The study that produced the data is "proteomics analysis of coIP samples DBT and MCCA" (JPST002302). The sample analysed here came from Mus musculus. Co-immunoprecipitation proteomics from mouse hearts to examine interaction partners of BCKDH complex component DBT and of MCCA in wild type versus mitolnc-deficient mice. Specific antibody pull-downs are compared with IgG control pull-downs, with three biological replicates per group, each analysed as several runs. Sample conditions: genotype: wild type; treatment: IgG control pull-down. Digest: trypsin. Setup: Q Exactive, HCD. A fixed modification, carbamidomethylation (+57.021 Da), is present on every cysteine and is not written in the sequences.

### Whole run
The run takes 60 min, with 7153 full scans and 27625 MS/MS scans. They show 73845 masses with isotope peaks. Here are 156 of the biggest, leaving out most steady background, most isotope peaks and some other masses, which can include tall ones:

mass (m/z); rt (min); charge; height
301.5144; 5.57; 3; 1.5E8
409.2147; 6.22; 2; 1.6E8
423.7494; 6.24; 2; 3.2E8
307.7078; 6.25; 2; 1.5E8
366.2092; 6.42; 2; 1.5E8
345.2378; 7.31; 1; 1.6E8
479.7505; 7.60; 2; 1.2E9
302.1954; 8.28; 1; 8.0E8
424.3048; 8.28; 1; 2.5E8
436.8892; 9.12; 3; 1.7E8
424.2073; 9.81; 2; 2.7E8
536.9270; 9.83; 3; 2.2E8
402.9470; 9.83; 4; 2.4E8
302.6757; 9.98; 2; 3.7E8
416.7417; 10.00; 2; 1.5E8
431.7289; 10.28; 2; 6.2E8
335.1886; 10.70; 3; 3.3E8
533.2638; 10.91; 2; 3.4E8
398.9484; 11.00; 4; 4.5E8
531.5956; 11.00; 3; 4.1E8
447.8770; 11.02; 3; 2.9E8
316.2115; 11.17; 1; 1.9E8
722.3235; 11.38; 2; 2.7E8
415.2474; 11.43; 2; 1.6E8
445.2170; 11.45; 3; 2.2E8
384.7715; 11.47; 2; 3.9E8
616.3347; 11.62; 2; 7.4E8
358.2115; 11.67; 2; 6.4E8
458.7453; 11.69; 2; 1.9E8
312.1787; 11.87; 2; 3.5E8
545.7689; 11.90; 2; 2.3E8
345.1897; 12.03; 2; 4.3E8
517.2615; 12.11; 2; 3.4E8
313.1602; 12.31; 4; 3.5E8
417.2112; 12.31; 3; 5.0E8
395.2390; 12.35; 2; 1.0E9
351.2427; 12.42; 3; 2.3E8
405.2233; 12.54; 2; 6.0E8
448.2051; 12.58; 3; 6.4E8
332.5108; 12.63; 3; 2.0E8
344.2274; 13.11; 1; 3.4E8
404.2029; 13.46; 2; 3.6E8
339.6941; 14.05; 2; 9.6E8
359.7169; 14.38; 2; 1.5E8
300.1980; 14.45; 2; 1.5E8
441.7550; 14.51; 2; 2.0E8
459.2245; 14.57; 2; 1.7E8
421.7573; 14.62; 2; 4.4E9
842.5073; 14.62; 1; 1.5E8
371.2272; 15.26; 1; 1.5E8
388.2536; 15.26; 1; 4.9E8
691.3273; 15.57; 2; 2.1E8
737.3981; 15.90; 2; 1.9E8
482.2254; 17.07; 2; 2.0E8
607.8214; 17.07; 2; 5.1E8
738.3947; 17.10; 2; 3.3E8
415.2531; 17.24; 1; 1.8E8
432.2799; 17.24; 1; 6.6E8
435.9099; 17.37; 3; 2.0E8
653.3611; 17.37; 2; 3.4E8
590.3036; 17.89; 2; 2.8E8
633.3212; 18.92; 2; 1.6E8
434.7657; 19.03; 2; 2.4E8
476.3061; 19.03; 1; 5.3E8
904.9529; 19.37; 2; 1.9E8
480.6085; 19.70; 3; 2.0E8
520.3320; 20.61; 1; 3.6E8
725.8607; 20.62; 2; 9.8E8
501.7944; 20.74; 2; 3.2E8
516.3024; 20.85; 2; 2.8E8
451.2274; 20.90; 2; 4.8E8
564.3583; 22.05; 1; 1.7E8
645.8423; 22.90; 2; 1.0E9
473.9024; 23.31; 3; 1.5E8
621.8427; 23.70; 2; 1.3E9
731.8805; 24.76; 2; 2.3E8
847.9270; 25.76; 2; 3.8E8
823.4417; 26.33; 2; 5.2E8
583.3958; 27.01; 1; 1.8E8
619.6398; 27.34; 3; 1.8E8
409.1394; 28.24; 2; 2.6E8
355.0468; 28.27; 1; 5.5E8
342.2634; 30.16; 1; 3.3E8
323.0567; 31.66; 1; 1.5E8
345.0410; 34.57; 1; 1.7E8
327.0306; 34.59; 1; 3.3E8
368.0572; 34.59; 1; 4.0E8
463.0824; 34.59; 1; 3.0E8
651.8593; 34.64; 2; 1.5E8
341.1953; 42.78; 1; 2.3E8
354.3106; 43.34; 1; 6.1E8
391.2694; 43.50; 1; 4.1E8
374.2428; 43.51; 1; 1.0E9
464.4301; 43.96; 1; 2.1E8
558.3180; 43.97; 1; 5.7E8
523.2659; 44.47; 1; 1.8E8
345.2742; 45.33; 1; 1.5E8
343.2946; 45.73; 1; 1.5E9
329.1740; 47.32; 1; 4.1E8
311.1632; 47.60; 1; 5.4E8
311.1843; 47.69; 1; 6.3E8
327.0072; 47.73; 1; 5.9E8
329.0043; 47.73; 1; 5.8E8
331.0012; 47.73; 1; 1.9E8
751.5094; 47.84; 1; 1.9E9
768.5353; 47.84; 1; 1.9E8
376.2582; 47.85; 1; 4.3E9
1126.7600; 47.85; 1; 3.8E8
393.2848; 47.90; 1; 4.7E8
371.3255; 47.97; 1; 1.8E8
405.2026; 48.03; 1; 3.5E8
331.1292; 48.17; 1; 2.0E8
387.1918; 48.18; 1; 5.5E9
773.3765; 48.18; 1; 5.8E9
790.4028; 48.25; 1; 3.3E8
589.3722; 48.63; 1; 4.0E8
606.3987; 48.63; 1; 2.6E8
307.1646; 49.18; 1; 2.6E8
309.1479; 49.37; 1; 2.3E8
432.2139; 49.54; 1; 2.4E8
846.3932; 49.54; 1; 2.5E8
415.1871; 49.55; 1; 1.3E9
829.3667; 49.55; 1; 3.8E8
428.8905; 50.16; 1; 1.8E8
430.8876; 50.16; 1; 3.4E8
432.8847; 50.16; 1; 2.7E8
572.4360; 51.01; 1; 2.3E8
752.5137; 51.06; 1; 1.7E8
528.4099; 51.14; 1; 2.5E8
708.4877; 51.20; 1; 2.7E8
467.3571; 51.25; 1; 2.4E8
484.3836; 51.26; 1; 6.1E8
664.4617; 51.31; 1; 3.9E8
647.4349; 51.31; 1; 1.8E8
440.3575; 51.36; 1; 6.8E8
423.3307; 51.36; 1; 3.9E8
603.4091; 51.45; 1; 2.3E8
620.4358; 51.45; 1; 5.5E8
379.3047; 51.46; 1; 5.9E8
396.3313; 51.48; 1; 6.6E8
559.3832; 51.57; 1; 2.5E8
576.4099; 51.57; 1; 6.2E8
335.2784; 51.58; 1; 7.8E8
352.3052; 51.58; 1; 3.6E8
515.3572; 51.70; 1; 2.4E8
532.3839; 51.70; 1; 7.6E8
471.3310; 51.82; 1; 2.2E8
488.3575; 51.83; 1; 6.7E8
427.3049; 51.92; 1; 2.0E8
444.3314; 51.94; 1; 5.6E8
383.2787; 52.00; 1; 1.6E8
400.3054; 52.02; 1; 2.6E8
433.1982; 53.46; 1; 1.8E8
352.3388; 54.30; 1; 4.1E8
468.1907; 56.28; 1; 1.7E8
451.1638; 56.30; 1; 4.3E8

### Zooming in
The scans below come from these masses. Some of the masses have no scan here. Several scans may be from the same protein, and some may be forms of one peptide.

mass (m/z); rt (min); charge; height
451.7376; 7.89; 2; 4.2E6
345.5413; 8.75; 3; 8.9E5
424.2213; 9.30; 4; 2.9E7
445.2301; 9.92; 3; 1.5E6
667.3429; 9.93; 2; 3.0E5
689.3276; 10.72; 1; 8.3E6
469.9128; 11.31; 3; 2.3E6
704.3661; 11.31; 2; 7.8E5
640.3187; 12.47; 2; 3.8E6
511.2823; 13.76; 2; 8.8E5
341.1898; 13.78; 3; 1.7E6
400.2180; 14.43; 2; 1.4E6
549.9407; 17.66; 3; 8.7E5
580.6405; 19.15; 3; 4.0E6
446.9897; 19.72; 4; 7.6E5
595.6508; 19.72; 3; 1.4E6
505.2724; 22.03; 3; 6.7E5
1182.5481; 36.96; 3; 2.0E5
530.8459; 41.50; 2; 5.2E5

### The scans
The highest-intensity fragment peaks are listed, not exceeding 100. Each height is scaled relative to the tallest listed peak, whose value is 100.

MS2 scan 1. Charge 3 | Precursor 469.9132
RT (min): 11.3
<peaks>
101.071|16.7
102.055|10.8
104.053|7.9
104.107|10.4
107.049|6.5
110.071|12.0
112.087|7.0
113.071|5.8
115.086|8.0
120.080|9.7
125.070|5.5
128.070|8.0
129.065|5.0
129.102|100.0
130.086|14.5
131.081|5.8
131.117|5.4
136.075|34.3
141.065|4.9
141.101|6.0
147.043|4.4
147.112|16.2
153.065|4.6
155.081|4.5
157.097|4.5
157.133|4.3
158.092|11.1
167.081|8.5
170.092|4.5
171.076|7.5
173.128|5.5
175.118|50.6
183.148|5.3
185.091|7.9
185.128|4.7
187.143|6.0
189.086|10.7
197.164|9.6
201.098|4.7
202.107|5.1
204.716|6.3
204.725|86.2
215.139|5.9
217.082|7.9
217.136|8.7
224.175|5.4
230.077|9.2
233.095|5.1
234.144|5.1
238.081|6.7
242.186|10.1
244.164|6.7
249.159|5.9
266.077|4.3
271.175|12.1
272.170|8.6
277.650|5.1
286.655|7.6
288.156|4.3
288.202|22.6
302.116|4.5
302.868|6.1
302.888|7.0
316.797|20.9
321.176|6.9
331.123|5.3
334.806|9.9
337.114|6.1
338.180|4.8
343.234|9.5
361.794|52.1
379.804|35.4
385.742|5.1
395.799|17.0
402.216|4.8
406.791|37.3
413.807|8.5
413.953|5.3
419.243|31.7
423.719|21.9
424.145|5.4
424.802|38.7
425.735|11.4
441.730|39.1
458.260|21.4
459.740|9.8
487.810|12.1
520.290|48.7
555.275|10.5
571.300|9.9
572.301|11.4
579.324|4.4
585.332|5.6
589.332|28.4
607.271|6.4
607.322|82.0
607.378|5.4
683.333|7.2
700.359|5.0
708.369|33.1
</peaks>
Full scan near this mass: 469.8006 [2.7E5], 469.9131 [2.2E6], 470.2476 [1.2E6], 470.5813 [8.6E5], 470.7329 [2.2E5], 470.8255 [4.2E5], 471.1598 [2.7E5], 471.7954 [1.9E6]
Shortlist:
* KLTDNQTSTMIR (high)
Protein: Protein argonaute-2 (Ago2, Q8CJG0)
Fragment annotation: 101.071 Q immonium, 104.053 M immonium, 112.087 R-NH3 immonium, 158.092 y1-NH3, 175.118 y1, 224.175 b2-H2O, 242.186 b2, 271.175 y2-NH3, 277.650 b5-H2O(2+), 286.655 b5(2+), 288.202 y2, 331.123 internal-TDN, 343.234 b3, 402.216 y3-NH3, 419.243 y3, 458.260 b4, 520.290 y4, 555.275 b5-NH3, 572.301 b5, 607.322 y5, 683.333 b6-NH3, 700.359 b6, 708.369 y6

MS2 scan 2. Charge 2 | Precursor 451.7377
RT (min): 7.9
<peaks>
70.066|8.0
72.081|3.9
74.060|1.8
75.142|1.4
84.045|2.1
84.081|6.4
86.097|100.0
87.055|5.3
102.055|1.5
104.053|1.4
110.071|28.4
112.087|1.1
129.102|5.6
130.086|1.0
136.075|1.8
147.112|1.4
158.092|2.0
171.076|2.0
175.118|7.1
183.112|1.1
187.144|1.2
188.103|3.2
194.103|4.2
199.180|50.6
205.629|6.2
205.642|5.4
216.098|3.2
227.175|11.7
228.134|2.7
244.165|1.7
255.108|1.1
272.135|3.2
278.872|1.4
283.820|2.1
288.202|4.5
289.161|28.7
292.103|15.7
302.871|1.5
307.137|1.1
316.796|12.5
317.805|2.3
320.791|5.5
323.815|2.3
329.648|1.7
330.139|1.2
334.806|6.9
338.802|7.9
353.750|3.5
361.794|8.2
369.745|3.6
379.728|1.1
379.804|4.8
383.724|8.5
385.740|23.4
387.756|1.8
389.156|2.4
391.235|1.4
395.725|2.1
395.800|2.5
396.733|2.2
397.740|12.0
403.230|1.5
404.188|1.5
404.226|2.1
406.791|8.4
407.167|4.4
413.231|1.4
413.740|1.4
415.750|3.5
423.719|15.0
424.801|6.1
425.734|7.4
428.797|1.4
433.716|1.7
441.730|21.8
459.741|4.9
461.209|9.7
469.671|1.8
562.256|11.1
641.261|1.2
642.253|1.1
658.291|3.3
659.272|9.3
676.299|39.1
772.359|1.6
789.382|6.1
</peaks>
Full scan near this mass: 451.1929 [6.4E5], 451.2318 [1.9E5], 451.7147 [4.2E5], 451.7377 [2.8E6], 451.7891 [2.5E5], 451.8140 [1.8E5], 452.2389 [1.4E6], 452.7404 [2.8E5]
Shortlist:
* LLNTGDNR (high)
Protein: Small ribosomal subunit protein mS39 (Ptcd3, Q14C51)
Fragment annotation: 74.060 T immonium, 86.097 L/I immonium, 87.055 N immonium, 112.087 R-NH3 immonium, 158.092 y1-NH3, 175.118 y1, 188.103 internal-NT-CO, 199.180 a2, 216.098 internal-NT, 227.175 b2, 228.134 internal-LN, 272.135 y2-NH3, 289.161 y2, 329.648 y6-H2O(2+), 330.139 y6-NH3(2+), 404.188 y3, 461.209 y4, 562.256 y5, 658.291 y6-H2O, 659.272 y6-NH3, 676.299 y6, 772.359 y7-NH3, 789.382 y7

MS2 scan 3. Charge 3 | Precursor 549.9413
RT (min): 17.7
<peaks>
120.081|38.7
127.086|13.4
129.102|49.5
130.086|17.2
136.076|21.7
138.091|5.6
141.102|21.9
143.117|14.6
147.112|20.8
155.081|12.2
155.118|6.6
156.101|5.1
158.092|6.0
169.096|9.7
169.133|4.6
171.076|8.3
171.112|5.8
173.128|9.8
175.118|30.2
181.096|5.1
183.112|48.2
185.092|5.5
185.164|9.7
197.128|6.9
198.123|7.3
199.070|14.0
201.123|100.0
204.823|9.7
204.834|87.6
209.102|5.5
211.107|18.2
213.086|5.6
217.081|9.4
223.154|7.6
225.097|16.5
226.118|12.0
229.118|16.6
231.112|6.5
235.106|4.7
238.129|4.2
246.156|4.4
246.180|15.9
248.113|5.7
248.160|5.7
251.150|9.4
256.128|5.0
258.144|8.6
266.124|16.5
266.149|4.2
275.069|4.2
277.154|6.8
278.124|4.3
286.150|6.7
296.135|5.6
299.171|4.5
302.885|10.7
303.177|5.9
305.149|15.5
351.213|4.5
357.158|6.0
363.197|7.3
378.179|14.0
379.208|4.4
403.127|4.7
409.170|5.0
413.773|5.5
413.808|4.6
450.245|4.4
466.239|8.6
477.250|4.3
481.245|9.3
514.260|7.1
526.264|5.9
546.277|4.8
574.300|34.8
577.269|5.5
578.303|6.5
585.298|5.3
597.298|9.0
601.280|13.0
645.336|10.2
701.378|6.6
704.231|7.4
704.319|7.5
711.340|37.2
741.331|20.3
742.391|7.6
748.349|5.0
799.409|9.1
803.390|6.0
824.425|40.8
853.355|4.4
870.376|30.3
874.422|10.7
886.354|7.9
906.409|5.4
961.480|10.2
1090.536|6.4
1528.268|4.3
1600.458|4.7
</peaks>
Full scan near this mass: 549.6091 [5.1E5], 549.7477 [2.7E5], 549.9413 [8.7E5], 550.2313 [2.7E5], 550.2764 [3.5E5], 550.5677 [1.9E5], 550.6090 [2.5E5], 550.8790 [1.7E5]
Shortlist:
* KEDIDFTGPAPVCAK (high)
Protein: Probable leucine--tRNA ligase, mitochondrial (Lars2, Q8VDC0)
Fragment annotation: 120.081 F immonium, 129.102 y1-H2O, 130.086 y1-NH3, 147.112 y1, 201.123 y2-NH3, 226.118 internal-GPA, 256.128 internal-TGP, 258.144 b2, 266.149 internal-PAP, 357.158 internal-PVC, 378.179 y3, 477.250 y4, 574.300 y5, 601.280 b5, 645.336 y6, 742.391 y7, 748.349 b6, 799.409 y8, 906.409 b8

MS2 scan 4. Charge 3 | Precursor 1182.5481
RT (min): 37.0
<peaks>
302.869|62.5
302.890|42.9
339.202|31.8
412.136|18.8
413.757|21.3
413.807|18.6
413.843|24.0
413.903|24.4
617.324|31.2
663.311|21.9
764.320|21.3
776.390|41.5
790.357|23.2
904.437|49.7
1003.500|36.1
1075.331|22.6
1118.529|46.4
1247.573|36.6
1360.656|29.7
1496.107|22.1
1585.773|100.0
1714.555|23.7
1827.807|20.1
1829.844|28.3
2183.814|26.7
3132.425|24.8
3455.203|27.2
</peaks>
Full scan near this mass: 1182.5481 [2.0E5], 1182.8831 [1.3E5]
Shortlist:
* DIAEPHIPCLM(ox)PEYFEPQIEDVSEAALEER via the M+2 peak (medium)
* DIAEPHIP(ox)CLMPEYFEPQIEDVSEAALEER via the M+2 peak (very low)
* DIAEPHIPCLMP(ox)EYFEPQIEDVSEAALEER via the M+2 peak (very low)
Protein: Small ribosomal subunit protein mS39 (Ptcd3, Q14C51)
Fragment annotation, assuming the first: 339.202 internal-PQI, 617.324 y5, 663.311 b6, 776.390 b7, 904.437 y8, 1003.500 y9, 1118.529 y10, 1247.573 y11, 1360.656 y12, 1585.773 y14, 1829.844 b15

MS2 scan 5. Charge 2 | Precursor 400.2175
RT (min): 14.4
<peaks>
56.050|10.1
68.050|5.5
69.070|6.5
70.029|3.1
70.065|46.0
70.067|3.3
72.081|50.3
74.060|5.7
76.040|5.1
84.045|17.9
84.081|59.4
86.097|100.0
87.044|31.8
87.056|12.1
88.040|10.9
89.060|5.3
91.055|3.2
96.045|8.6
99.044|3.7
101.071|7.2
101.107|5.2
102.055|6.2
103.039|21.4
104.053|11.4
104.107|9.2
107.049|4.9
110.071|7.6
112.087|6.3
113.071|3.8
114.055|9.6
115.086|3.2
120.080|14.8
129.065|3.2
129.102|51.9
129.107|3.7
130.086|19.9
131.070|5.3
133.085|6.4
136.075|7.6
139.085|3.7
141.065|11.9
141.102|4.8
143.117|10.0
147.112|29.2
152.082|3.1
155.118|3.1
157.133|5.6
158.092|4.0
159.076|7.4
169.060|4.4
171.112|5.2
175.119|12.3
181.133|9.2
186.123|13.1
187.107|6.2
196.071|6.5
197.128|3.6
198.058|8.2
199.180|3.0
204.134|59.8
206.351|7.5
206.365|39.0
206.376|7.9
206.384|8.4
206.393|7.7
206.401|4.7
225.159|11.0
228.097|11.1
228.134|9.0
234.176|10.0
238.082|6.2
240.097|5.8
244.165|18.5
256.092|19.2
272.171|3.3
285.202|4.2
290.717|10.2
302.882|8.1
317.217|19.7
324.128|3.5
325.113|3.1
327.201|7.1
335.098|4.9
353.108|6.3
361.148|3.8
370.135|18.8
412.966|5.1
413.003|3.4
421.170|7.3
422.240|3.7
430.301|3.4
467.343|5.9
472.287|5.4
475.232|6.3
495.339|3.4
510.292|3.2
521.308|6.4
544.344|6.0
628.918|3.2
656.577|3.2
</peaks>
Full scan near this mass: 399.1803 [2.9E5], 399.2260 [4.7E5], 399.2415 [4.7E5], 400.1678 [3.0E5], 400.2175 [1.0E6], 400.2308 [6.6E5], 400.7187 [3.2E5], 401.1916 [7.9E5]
Shortlist:
* (+26)-DNNLLGK (fairly high)
Protein: Heat shock cognate 71 kDa protein (Hspa8, P63017) (or a close relative)
Fragment annotation: 84.081 K-NH3 immonium, 86.097 L/I immonium, 87.056 N immonium, 88.040 D immonium, 101.107 K immonium, 114.055 a1, 129.102 y1-H2O, 130.086 y1-NH3, 147.112 y1, 186.123 y2-H2O, 187.107 y2-NH3, 204.134 y2, 228.097 a2, 238.082 b2-H2O, 256.092 b2, 317.217 y3, 353.108 b3-NH3, 370.135 b3, 430.301 y4, 544.344 y5

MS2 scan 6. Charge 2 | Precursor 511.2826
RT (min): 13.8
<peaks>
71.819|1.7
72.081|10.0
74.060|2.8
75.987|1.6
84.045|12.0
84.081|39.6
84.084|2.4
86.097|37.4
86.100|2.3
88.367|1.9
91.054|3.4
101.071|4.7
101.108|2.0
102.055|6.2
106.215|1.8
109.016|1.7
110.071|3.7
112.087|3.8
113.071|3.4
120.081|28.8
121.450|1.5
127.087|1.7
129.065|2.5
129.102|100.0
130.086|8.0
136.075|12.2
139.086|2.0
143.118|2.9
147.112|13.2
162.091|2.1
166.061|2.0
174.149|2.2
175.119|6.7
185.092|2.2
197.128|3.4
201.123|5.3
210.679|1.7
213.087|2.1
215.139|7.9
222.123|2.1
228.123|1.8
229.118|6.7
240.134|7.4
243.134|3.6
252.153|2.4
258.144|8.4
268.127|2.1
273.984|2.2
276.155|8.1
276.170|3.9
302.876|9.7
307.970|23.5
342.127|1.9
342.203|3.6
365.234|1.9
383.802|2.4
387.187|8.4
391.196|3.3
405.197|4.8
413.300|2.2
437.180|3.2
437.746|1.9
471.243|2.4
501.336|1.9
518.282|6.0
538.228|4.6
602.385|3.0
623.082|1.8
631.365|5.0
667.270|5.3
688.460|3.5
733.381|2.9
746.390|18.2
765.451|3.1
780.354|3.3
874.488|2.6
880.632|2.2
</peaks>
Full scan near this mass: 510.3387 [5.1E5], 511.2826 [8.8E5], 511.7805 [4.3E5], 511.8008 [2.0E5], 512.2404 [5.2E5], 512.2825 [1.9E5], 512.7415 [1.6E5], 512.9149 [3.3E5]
Shortlist:
* FKDLIEEK (high)
Protein: 4'-phosphopantetheine phosphatase (Pank4, Q80YV4)
Fragment annotation: 84.045 E-H2O immonium, 84.081 K-NH3 immonium, 86.097 L/I immonium, 101.108 K immonium, 102.055 E immonium, 120.081 F immonium, 129.102 y1-H2O, 130.086 y1-NH3, 147.112 y1, 258.144 y2-H2O, 276.155 y2, 276.170 b2, 342.203 internal-DLI, 387.187 y3-H2O, 391.196 b3, 405.197 y3, 437.746 y7(2+), 471.243 internal-DLIE, 518.282 y4, 631.365 y5, 746.390 y6, 874.488 y7

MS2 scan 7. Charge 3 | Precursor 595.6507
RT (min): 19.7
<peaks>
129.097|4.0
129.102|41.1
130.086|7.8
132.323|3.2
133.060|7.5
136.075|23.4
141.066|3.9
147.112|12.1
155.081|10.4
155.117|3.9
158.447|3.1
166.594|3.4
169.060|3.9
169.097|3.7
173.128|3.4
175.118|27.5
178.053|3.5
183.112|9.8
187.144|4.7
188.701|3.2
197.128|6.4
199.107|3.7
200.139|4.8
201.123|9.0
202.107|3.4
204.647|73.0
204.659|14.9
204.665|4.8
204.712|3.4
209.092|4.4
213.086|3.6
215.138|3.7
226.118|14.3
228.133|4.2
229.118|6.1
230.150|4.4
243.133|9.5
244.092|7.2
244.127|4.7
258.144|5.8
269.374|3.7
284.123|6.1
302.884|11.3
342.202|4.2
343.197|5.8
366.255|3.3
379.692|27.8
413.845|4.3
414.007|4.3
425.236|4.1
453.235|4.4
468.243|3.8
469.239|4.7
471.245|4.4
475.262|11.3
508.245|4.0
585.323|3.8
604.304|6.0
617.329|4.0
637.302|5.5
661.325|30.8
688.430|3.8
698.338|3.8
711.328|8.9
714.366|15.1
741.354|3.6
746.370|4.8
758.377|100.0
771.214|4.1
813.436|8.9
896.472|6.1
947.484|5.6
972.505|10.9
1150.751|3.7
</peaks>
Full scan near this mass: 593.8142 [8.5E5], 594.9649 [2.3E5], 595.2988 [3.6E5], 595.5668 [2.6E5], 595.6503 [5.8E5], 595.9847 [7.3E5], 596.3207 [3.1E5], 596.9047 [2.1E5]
Shortlist:
* DKVELEVTLPGEGKDR (high)
Protein: Protein argonaute-2 (Ago2, Q8CJG0)
Fragment annotation: 175.118 y1, 226.118 b2-H2O, 244.092 internal-GEG, 244.127 b2, 284.123 internal-PGE, 342.202 internal-VEL, 343.197 b3, 379.692 y7(2+), 469.239 internal-PGEGK, 471.245 internal-VELE, 475.262 y4, 585.323 b5, 604.304 y5, 661.325 y6, 714.366 b6, 741.354 y7-NH3, 758.377 y7, 813.436 b7, 896.472 b8-H2O, 972.505 y9

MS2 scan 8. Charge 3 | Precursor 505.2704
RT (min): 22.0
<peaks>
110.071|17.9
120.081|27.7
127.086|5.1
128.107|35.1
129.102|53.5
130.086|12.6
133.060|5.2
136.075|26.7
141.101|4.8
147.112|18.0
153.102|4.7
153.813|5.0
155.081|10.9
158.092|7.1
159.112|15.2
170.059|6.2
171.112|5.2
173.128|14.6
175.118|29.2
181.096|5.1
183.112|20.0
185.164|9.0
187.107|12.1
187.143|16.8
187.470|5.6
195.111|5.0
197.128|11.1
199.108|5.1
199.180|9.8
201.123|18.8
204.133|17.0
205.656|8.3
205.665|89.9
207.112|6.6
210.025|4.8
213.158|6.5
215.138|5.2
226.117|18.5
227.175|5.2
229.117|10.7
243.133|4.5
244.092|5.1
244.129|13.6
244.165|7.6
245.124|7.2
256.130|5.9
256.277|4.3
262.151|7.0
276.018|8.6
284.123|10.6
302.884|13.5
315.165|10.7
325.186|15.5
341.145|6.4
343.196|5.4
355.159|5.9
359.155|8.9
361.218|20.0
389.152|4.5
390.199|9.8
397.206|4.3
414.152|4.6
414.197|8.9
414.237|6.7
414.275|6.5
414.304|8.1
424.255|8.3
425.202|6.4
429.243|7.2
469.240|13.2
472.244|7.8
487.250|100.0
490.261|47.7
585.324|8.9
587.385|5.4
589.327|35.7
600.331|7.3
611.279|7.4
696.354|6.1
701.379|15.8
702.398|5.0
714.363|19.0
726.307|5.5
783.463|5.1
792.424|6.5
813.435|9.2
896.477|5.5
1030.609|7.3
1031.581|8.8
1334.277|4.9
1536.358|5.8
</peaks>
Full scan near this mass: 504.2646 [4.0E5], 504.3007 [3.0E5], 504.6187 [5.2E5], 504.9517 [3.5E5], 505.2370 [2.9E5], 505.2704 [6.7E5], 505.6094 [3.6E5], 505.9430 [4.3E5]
Compared with scan 7, this peptide measures about 271.14 Da lighter. Recurring here: scan 7's b2, b3, b5, b6 and b7. Moved by the same mass: that scan's y9 to 701.379 (y7 here).
Shortlist:
* DKVELEVTLPGEGK (fairly high)
Protein: Protein argonaute-2 (Ago2, Q8CJG0)
Fragment annotation: 129.102 y1-H2O, 130.086 y1-NH3, 147.112 y1, 187.107 y2-NH3, 204.133 y2, 226.117 b2-H2O, 244.092 internal-GEG, 244.129 b2, 284.123 internal-PGE, 315.165 y3-H2O, 325.186 b3-H2O, 341.145 internal-PGEG, 343.196 b3, 390.199 y4, 397.206 internal-LPGE, 469.240 y5-H2O, 472.244 b4, 487.250 y5, 585.324 b5, 600.331 y6, 696.354 b6-H2O, 701.379 y7, 714.363 b6, 813.435 b7, 896.477 b8-H2O
Apparently also in the isolation window: VPQVSTPTLVEVSR, charge 3, m/z 504.62; its peaks: 175.118 y1, 197.128 b2, 262.151 y2, 361.218 y3, 424.255 b4, 490.261 y4, 589.327 y5

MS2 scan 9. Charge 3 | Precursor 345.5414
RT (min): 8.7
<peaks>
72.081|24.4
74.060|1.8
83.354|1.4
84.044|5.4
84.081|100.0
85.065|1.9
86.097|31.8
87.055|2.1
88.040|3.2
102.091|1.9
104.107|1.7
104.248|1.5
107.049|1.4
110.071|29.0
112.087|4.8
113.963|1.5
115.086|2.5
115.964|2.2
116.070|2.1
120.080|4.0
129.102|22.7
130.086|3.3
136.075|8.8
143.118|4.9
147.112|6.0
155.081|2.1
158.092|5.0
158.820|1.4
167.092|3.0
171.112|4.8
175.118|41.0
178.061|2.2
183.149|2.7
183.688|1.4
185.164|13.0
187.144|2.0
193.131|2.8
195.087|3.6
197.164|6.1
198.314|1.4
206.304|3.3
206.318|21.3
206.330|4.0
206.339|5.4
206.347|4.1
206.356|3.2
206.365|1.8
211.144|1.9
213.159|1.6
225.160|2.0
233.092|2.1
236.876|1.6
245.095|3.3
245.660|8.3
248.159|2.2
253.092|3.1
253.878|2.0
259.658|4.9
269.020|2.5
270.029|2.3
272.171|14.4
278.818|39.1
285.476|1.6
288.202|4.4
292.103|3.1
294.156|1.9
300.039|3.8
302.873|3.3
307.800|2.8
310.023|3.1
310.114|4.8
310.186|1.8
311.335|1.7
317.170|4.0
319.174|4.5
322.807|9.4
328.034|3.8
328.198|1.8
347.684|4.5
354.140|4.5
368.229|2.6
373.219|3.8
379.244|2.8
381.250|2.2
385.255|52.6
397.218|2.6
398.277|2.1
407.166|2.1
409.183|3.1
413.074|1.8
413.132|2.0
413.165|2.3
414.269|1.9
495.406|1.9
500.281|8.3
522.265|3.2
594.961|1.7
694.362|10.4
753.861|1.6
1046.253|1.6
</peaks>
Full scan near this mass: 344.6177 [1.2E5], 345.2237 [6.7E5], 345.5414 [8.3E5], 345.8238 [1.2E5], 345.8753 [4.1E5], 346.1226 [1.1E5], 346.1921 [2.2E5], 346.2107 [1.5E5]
Shortlist:
* KLVGHDPLR (high)
Protein: Small ribosomal subunit protein mS39 (Ptcd3, Q14C51)
Fragment annotation: 72.081 V immonium, 84.081 K-NH3 immonium, 86.097 L/I immonium, 88.040 D immonium, 110.071 H immonium, 112.087 R-NH3 immonium, 158.092 y1-NH3, 175.118 y1, 193.131 y3(2+), 225.160 b2-NH3, 259.658 b5-NH3(2+), 288.202 y2, 294.156 internal-VGH, 310.114 internal-GHD, 317.170 b6-NH3(2+), 319.174 y5(2+), 347.684 y6(2+), 368.229 y3-NH3, 381.250 b4-NH3, 385.255 y3, 397.218 y7(2+), 398.277 b4, 407.166 internal-GHDP, 409.183 internal-VGHD, 500.281 y4, 694.362 y6

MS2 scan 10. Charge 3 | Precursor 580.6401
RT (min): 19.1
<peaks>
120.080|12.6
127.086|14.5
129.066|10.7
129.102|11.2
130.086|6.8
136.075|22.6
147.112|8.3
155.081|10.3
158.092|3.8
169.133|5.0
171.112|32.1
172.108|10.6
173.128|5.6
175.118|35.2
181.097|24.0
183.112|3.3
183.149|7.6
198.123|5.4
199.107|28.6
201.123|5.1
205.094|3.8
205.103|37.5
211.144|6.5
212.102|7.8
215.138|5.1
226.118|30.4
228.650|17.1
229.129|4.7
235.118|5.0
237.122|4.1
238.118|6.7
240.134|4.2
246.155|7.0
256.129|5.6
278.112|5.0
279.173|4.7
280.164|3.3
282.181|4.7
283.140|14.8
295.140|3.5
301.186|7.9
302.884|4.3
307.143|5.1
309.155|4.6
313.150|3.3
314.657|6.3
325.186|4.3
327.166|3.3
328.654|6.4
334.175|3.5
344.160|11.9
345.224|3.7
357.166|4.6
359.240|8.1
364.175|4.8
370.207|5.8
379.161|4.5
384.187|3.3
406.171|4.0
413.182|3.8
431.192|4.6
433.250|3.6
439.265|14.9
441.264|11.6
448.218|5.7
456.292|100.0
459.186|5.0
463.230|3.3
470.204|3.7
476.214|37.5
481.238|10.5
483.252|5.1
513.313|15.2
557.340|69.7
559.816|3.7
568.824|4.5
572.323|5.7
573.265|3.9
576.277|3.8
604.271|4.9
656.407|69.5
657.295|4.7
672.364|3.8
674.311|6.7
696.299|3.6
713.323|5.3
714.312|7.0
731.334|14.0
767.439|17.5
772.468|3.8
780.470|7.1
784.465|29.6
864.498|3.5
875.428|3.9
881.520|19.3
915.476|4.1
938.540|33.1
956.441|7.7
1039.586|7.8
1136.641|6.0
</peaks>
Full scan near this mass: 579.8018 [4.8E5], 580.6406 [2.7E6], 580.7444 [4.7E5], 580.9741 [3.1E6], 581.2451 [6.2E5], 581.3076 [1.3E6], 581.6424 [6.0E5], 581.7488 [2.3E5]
Shortlist:
* GAPTYNPTGPQVTPLAR (medium)
Fragment annotation: 127.086 internal-GP-CO, 129.066 b2, 136.075 Y immonium, 155.081 internal-GP, 158.092 y1-NH3, 171.112 internal-PT-CO, 173.128 internal-VT-CO, 175.118 y1, 181.097 internal-PT-H2O, 183.112 internal-VT-H2O, 183.149 internal-PL-CO, 198.123 a3, 199.107 internal-PT, 201.123 internal-VT, 211.144 internal-PL, 212.102 internal-NP, 226.118 b3, 228.650 y4(2+), 229.129 y2-NH3, 238.118 internal-PTG-H2O, 246.155 y2, 256.129 internal-PTG, 278.112 internal-YN, 279.173 y5(2+), 282.181 internal-PLA, 283.140 internal-GPQ, 295.140 internal-NPT-H2O, 309.155 b4-H2O, 313.150 internal-NPT, 325.186 internal-PQV, 327.166 b4, 359.240 y3, 379.161 internal-TYN, 384.187 internal-TGPQ, 439.265 y4-NH3, 441.264 y8(2+), 456.292 y4, 476.214 internal-PTYN, 481.238 internal-PTGPQ, 557.340 y5, 559.816 y11-H2O(2+), 568.824 y11(2+), 573.265 internal-PTYNP, 576.277 a6, 604.271 b6, 656.407 y6, 674.311 internal-PTYNPT, 767.439 y7-NH3, 784.465 y7, 864.498 y8-NH3, 881.520 y8, 938.540 y9, 956.441 b10, 1039.586 y10, 1136.641 y11

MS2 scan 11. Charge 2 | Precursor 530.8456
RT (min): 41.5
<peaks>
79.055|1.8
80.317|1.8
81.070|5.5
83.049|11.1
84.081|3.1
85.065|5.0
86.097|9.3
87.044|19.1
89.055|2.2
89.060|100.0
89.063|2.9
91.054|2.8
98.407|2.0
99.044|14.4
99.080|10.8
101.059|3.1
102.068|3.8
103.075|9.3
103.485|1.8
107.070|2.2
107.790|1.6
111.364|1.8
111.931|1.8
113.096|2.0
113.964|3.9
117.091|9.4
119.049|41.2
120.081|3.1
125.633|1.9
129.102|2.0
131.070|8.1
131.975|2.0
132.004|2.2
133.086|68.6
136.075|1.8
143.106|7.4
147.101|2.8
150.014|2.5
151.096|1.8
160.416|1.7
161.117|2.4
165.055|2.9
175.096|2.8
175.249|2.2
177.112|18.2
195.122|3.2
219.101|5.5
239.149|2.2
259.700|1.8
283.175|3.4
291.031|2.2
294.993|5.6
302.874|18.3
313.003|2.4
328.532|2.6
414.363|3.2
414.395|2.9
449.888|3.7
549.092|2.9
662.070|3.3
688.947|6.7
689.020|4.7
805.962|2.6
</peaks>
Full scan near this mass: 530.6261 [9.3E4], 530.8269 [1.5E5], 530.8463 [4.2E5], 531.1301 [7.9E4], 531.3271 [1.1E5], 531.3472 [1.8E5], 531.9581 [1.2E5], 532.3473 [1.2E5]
Shortlist: no reliable match

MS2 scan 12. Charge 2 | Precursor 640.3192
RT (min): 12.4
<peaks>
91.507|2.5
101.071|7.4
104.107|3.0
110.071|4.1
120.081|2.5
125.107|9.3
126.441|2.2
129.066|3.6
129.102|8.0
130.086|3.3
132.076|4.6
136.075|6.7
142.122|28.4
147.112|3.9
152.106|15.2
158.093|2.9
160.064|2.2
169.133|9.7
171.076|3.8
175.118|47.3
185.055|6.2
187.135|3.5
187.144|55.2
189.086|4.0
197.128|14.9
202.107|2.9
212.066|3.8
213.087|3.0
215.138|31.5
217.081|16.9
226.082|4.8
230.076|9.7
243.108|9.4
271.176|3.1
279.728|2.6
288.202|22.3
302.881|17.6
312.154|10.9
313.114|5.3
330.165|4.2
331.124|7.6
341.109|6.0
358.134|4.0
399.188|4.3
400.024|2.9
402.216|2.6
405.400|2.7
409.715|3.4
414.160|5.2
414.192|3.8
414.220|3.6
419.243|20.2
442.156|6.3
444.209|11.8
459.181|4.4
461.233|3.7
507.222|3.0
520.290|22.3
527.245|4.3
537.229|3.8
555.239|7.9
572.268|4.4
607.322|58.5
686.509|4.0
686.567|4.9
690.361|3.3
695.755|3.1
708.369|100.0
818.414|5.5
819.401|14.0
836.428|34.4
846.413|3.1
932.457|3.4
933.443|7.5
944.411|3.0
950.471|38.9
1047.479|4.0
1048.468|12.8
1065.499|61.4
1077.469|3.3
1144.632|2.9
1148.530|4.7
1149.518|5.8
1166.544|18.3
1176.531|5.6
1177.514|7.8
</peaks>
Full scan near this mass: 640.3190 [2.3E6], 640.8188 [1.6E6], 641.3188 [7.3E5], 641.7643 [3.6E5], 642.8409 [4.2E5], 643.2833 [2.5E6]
Relative to scan 1, the neutral mass is about 128.09 Da lighter. Shared peaks include that scan's y1, y2, y3, y4, y5 and y6. Moved by the same mass: that scan's b3 to 215.138 (b2 here), b4 to 330.165 (b3 here), b5 to 444.209 (b4 here), b6 to 572.268 (b5 here).
Shortlist:
* LTDNQTSTMIR (high)
Protein: Protein argonaute-2 (Ago2, Q8CJG0)
Fragment annotation: 101.071 Q immonium, 158.093 y1-NH3, 171.076 internal-TS-H2O, 175.118 y1, 187.144 a2, 189.086 internal-TS, 197.128 b2-H2O, 215.138 b2, 217.081 internal-TD, 230.076 internal-DN, 243.108 internal-NQ, 271.176 y2-NH3, 288.202 y2, 312.154 b3-H2O, 313.114 internal-TDN-H2O, 330.165 b3, 331.124 internal-TDN, 358.134 internal-DNQ, 402.216 y3-NH3, 409.715 y7-H2O(2+), 419.243 y3, 444.209 b4, 459.181 internal-TDNQ, 520.290 y4, 555.239 b5-NH3, 572.268 b5, 607.322 y5, 690.361 y6-H2O, 708.369 y6, 818.414 y7-H2O, 819.401 y7-NH3, 836.428 y7, 932.457 y8-H2O, 933.443 y8-NH3, 950.471 y8, 1047.479 y9-H2O, 1048.468 y9-NH3, 1065.499 y9, 1148.530 y10-H2O, 1149.518 y10-NH3, 1166.544 y10

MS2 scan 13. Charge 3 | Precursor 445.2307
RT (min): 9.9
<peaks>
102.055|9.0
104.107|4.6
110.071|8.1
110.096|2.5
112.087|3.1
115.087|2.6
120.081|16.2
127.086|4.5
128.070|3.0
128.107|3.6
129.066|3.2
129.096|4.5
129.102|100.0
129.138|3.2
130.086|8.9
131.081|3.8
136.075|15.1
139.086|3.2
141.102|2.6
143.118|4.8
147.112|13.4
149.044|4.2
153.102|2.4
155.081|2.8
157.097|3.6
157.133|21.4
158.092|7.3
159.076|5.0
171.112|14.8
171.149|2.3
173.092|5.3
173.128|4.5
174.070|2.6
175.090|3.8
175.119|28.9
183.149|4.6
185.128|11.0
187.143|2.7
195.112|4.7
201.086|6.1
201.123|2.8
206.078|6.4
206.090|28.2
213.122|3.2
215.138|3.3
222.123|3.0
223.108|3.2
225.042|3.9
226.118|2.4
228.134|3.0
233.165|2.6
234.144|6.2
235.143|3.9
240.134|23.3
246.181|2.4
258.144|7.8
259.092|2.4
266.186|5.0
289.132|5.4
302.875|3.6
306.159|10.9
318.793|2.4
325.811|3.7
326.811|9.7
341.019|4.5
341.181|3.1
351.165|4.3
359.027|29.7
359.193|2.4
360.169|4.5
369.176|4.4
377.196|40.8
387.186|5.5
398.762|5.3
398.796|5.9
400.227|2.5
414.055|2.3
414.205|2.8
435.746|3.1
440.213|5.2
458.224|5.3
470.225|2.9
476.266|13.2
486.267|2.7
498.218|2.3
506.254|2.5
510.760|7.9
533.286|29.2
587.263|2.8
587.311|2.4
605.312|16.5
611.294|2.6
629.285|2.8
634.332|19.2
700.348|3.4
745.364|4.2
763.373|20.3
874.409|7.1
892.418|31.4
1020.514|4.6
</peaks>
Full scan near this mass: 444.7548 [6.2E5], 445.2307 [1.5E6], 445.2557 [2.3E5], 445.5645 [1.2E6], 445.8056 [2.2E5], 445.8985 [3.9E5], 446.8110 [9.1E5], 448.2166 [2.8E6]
Shortlist:
* LAEKEETGVAMR (high)
Protein: Protein-glutamine gamma-glutamyltransferase 2 (Tgm2, P21981)
Fragment annotation: 102.055 E immonium, 112.087 R-NH3 immonium, 157.133 a2, 158.092 y1-NH3, 175.119 y1, 185.128 b2, 213.122 b4-NH3(2+), 228.134 internal-GVA, 240.134 internal-TGV-H2O, 258.144 internal-TGV, 289.132 y2-NH3, 306.159 y2, 360.169 y3-NH3, 369.176 internal-EKE-H2O, 377.196 y3, 387.186 internal-EKE, 458.224 internal-AEKE, 476.266 y4, 506.254 b10-NH3(2+), 510.760 y9(2+), 533.286 y5, 634.332 y6, 700.348 b6, 745.364 y7-H2O, 763.373 y7, 874.409 y8-H2O, 892.418 y8, 1020.514 y9

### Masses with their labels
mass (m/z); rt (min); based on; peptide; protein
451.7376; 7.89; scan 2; LLNTGDNR; Ptcd3
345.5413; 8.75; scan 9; KLVGHDPLR; Ptcd3
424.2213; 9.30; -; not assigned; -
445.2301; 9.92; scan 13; LAEKEETGVAMR; Tgm2
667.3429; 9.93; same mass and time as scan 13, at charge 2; LAEKEETGVAMR; Tgm2
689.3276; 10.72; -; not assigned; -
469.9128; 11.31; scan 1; KLTDNQTSTMIR; Ago2
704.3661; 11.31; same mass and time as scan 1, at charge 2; KLTDNQTSTMIR; Ago2
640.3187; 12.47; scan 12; LTDNQTSTMIR; Ago2
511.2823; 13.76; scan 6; FKDLIEEK; Pank4
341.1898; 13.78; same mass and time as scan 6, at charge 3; FKDLIEEK; Pank4
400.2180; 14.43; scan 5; (+26)-DNNLLGK; Hspa8 (or a close relative)
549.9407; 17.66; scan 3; KEDIDFTGPAPVCAK; Lars2
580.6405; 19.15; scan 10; GAPTYNPTGPQVTPLAR (uncertain); -
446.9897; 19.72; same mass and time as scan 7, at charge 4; DKVELEVTLPGEGKDR; Ago2
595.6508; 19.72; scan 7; DKVELEVTLPGEGKDR; Ago2
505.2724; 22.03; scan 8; DKVELEVTLPGEGK; Ago2
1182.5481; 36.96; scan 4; DIAEPHIPCLM(ox)PEYFEPQIEDVSEAALEER via the M+2 peak (site uncertain); Ptcd3
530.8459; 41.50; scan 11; not assigned; -

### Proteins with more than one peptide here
- Scans 1, 7, 8 and 12: 4 peptides of Protein argonaute-2 (Ago2, Q8CJG0). These scans cover residues 112-127 and 356-367 of its 860 residues.
- Scans 2, 4 and 9: 3 peptides of Small ribosomal subunit protein mS39 (Ptcd3, Q14C51). These scans cover residues 132-161 and 438-454 of its 685 residues.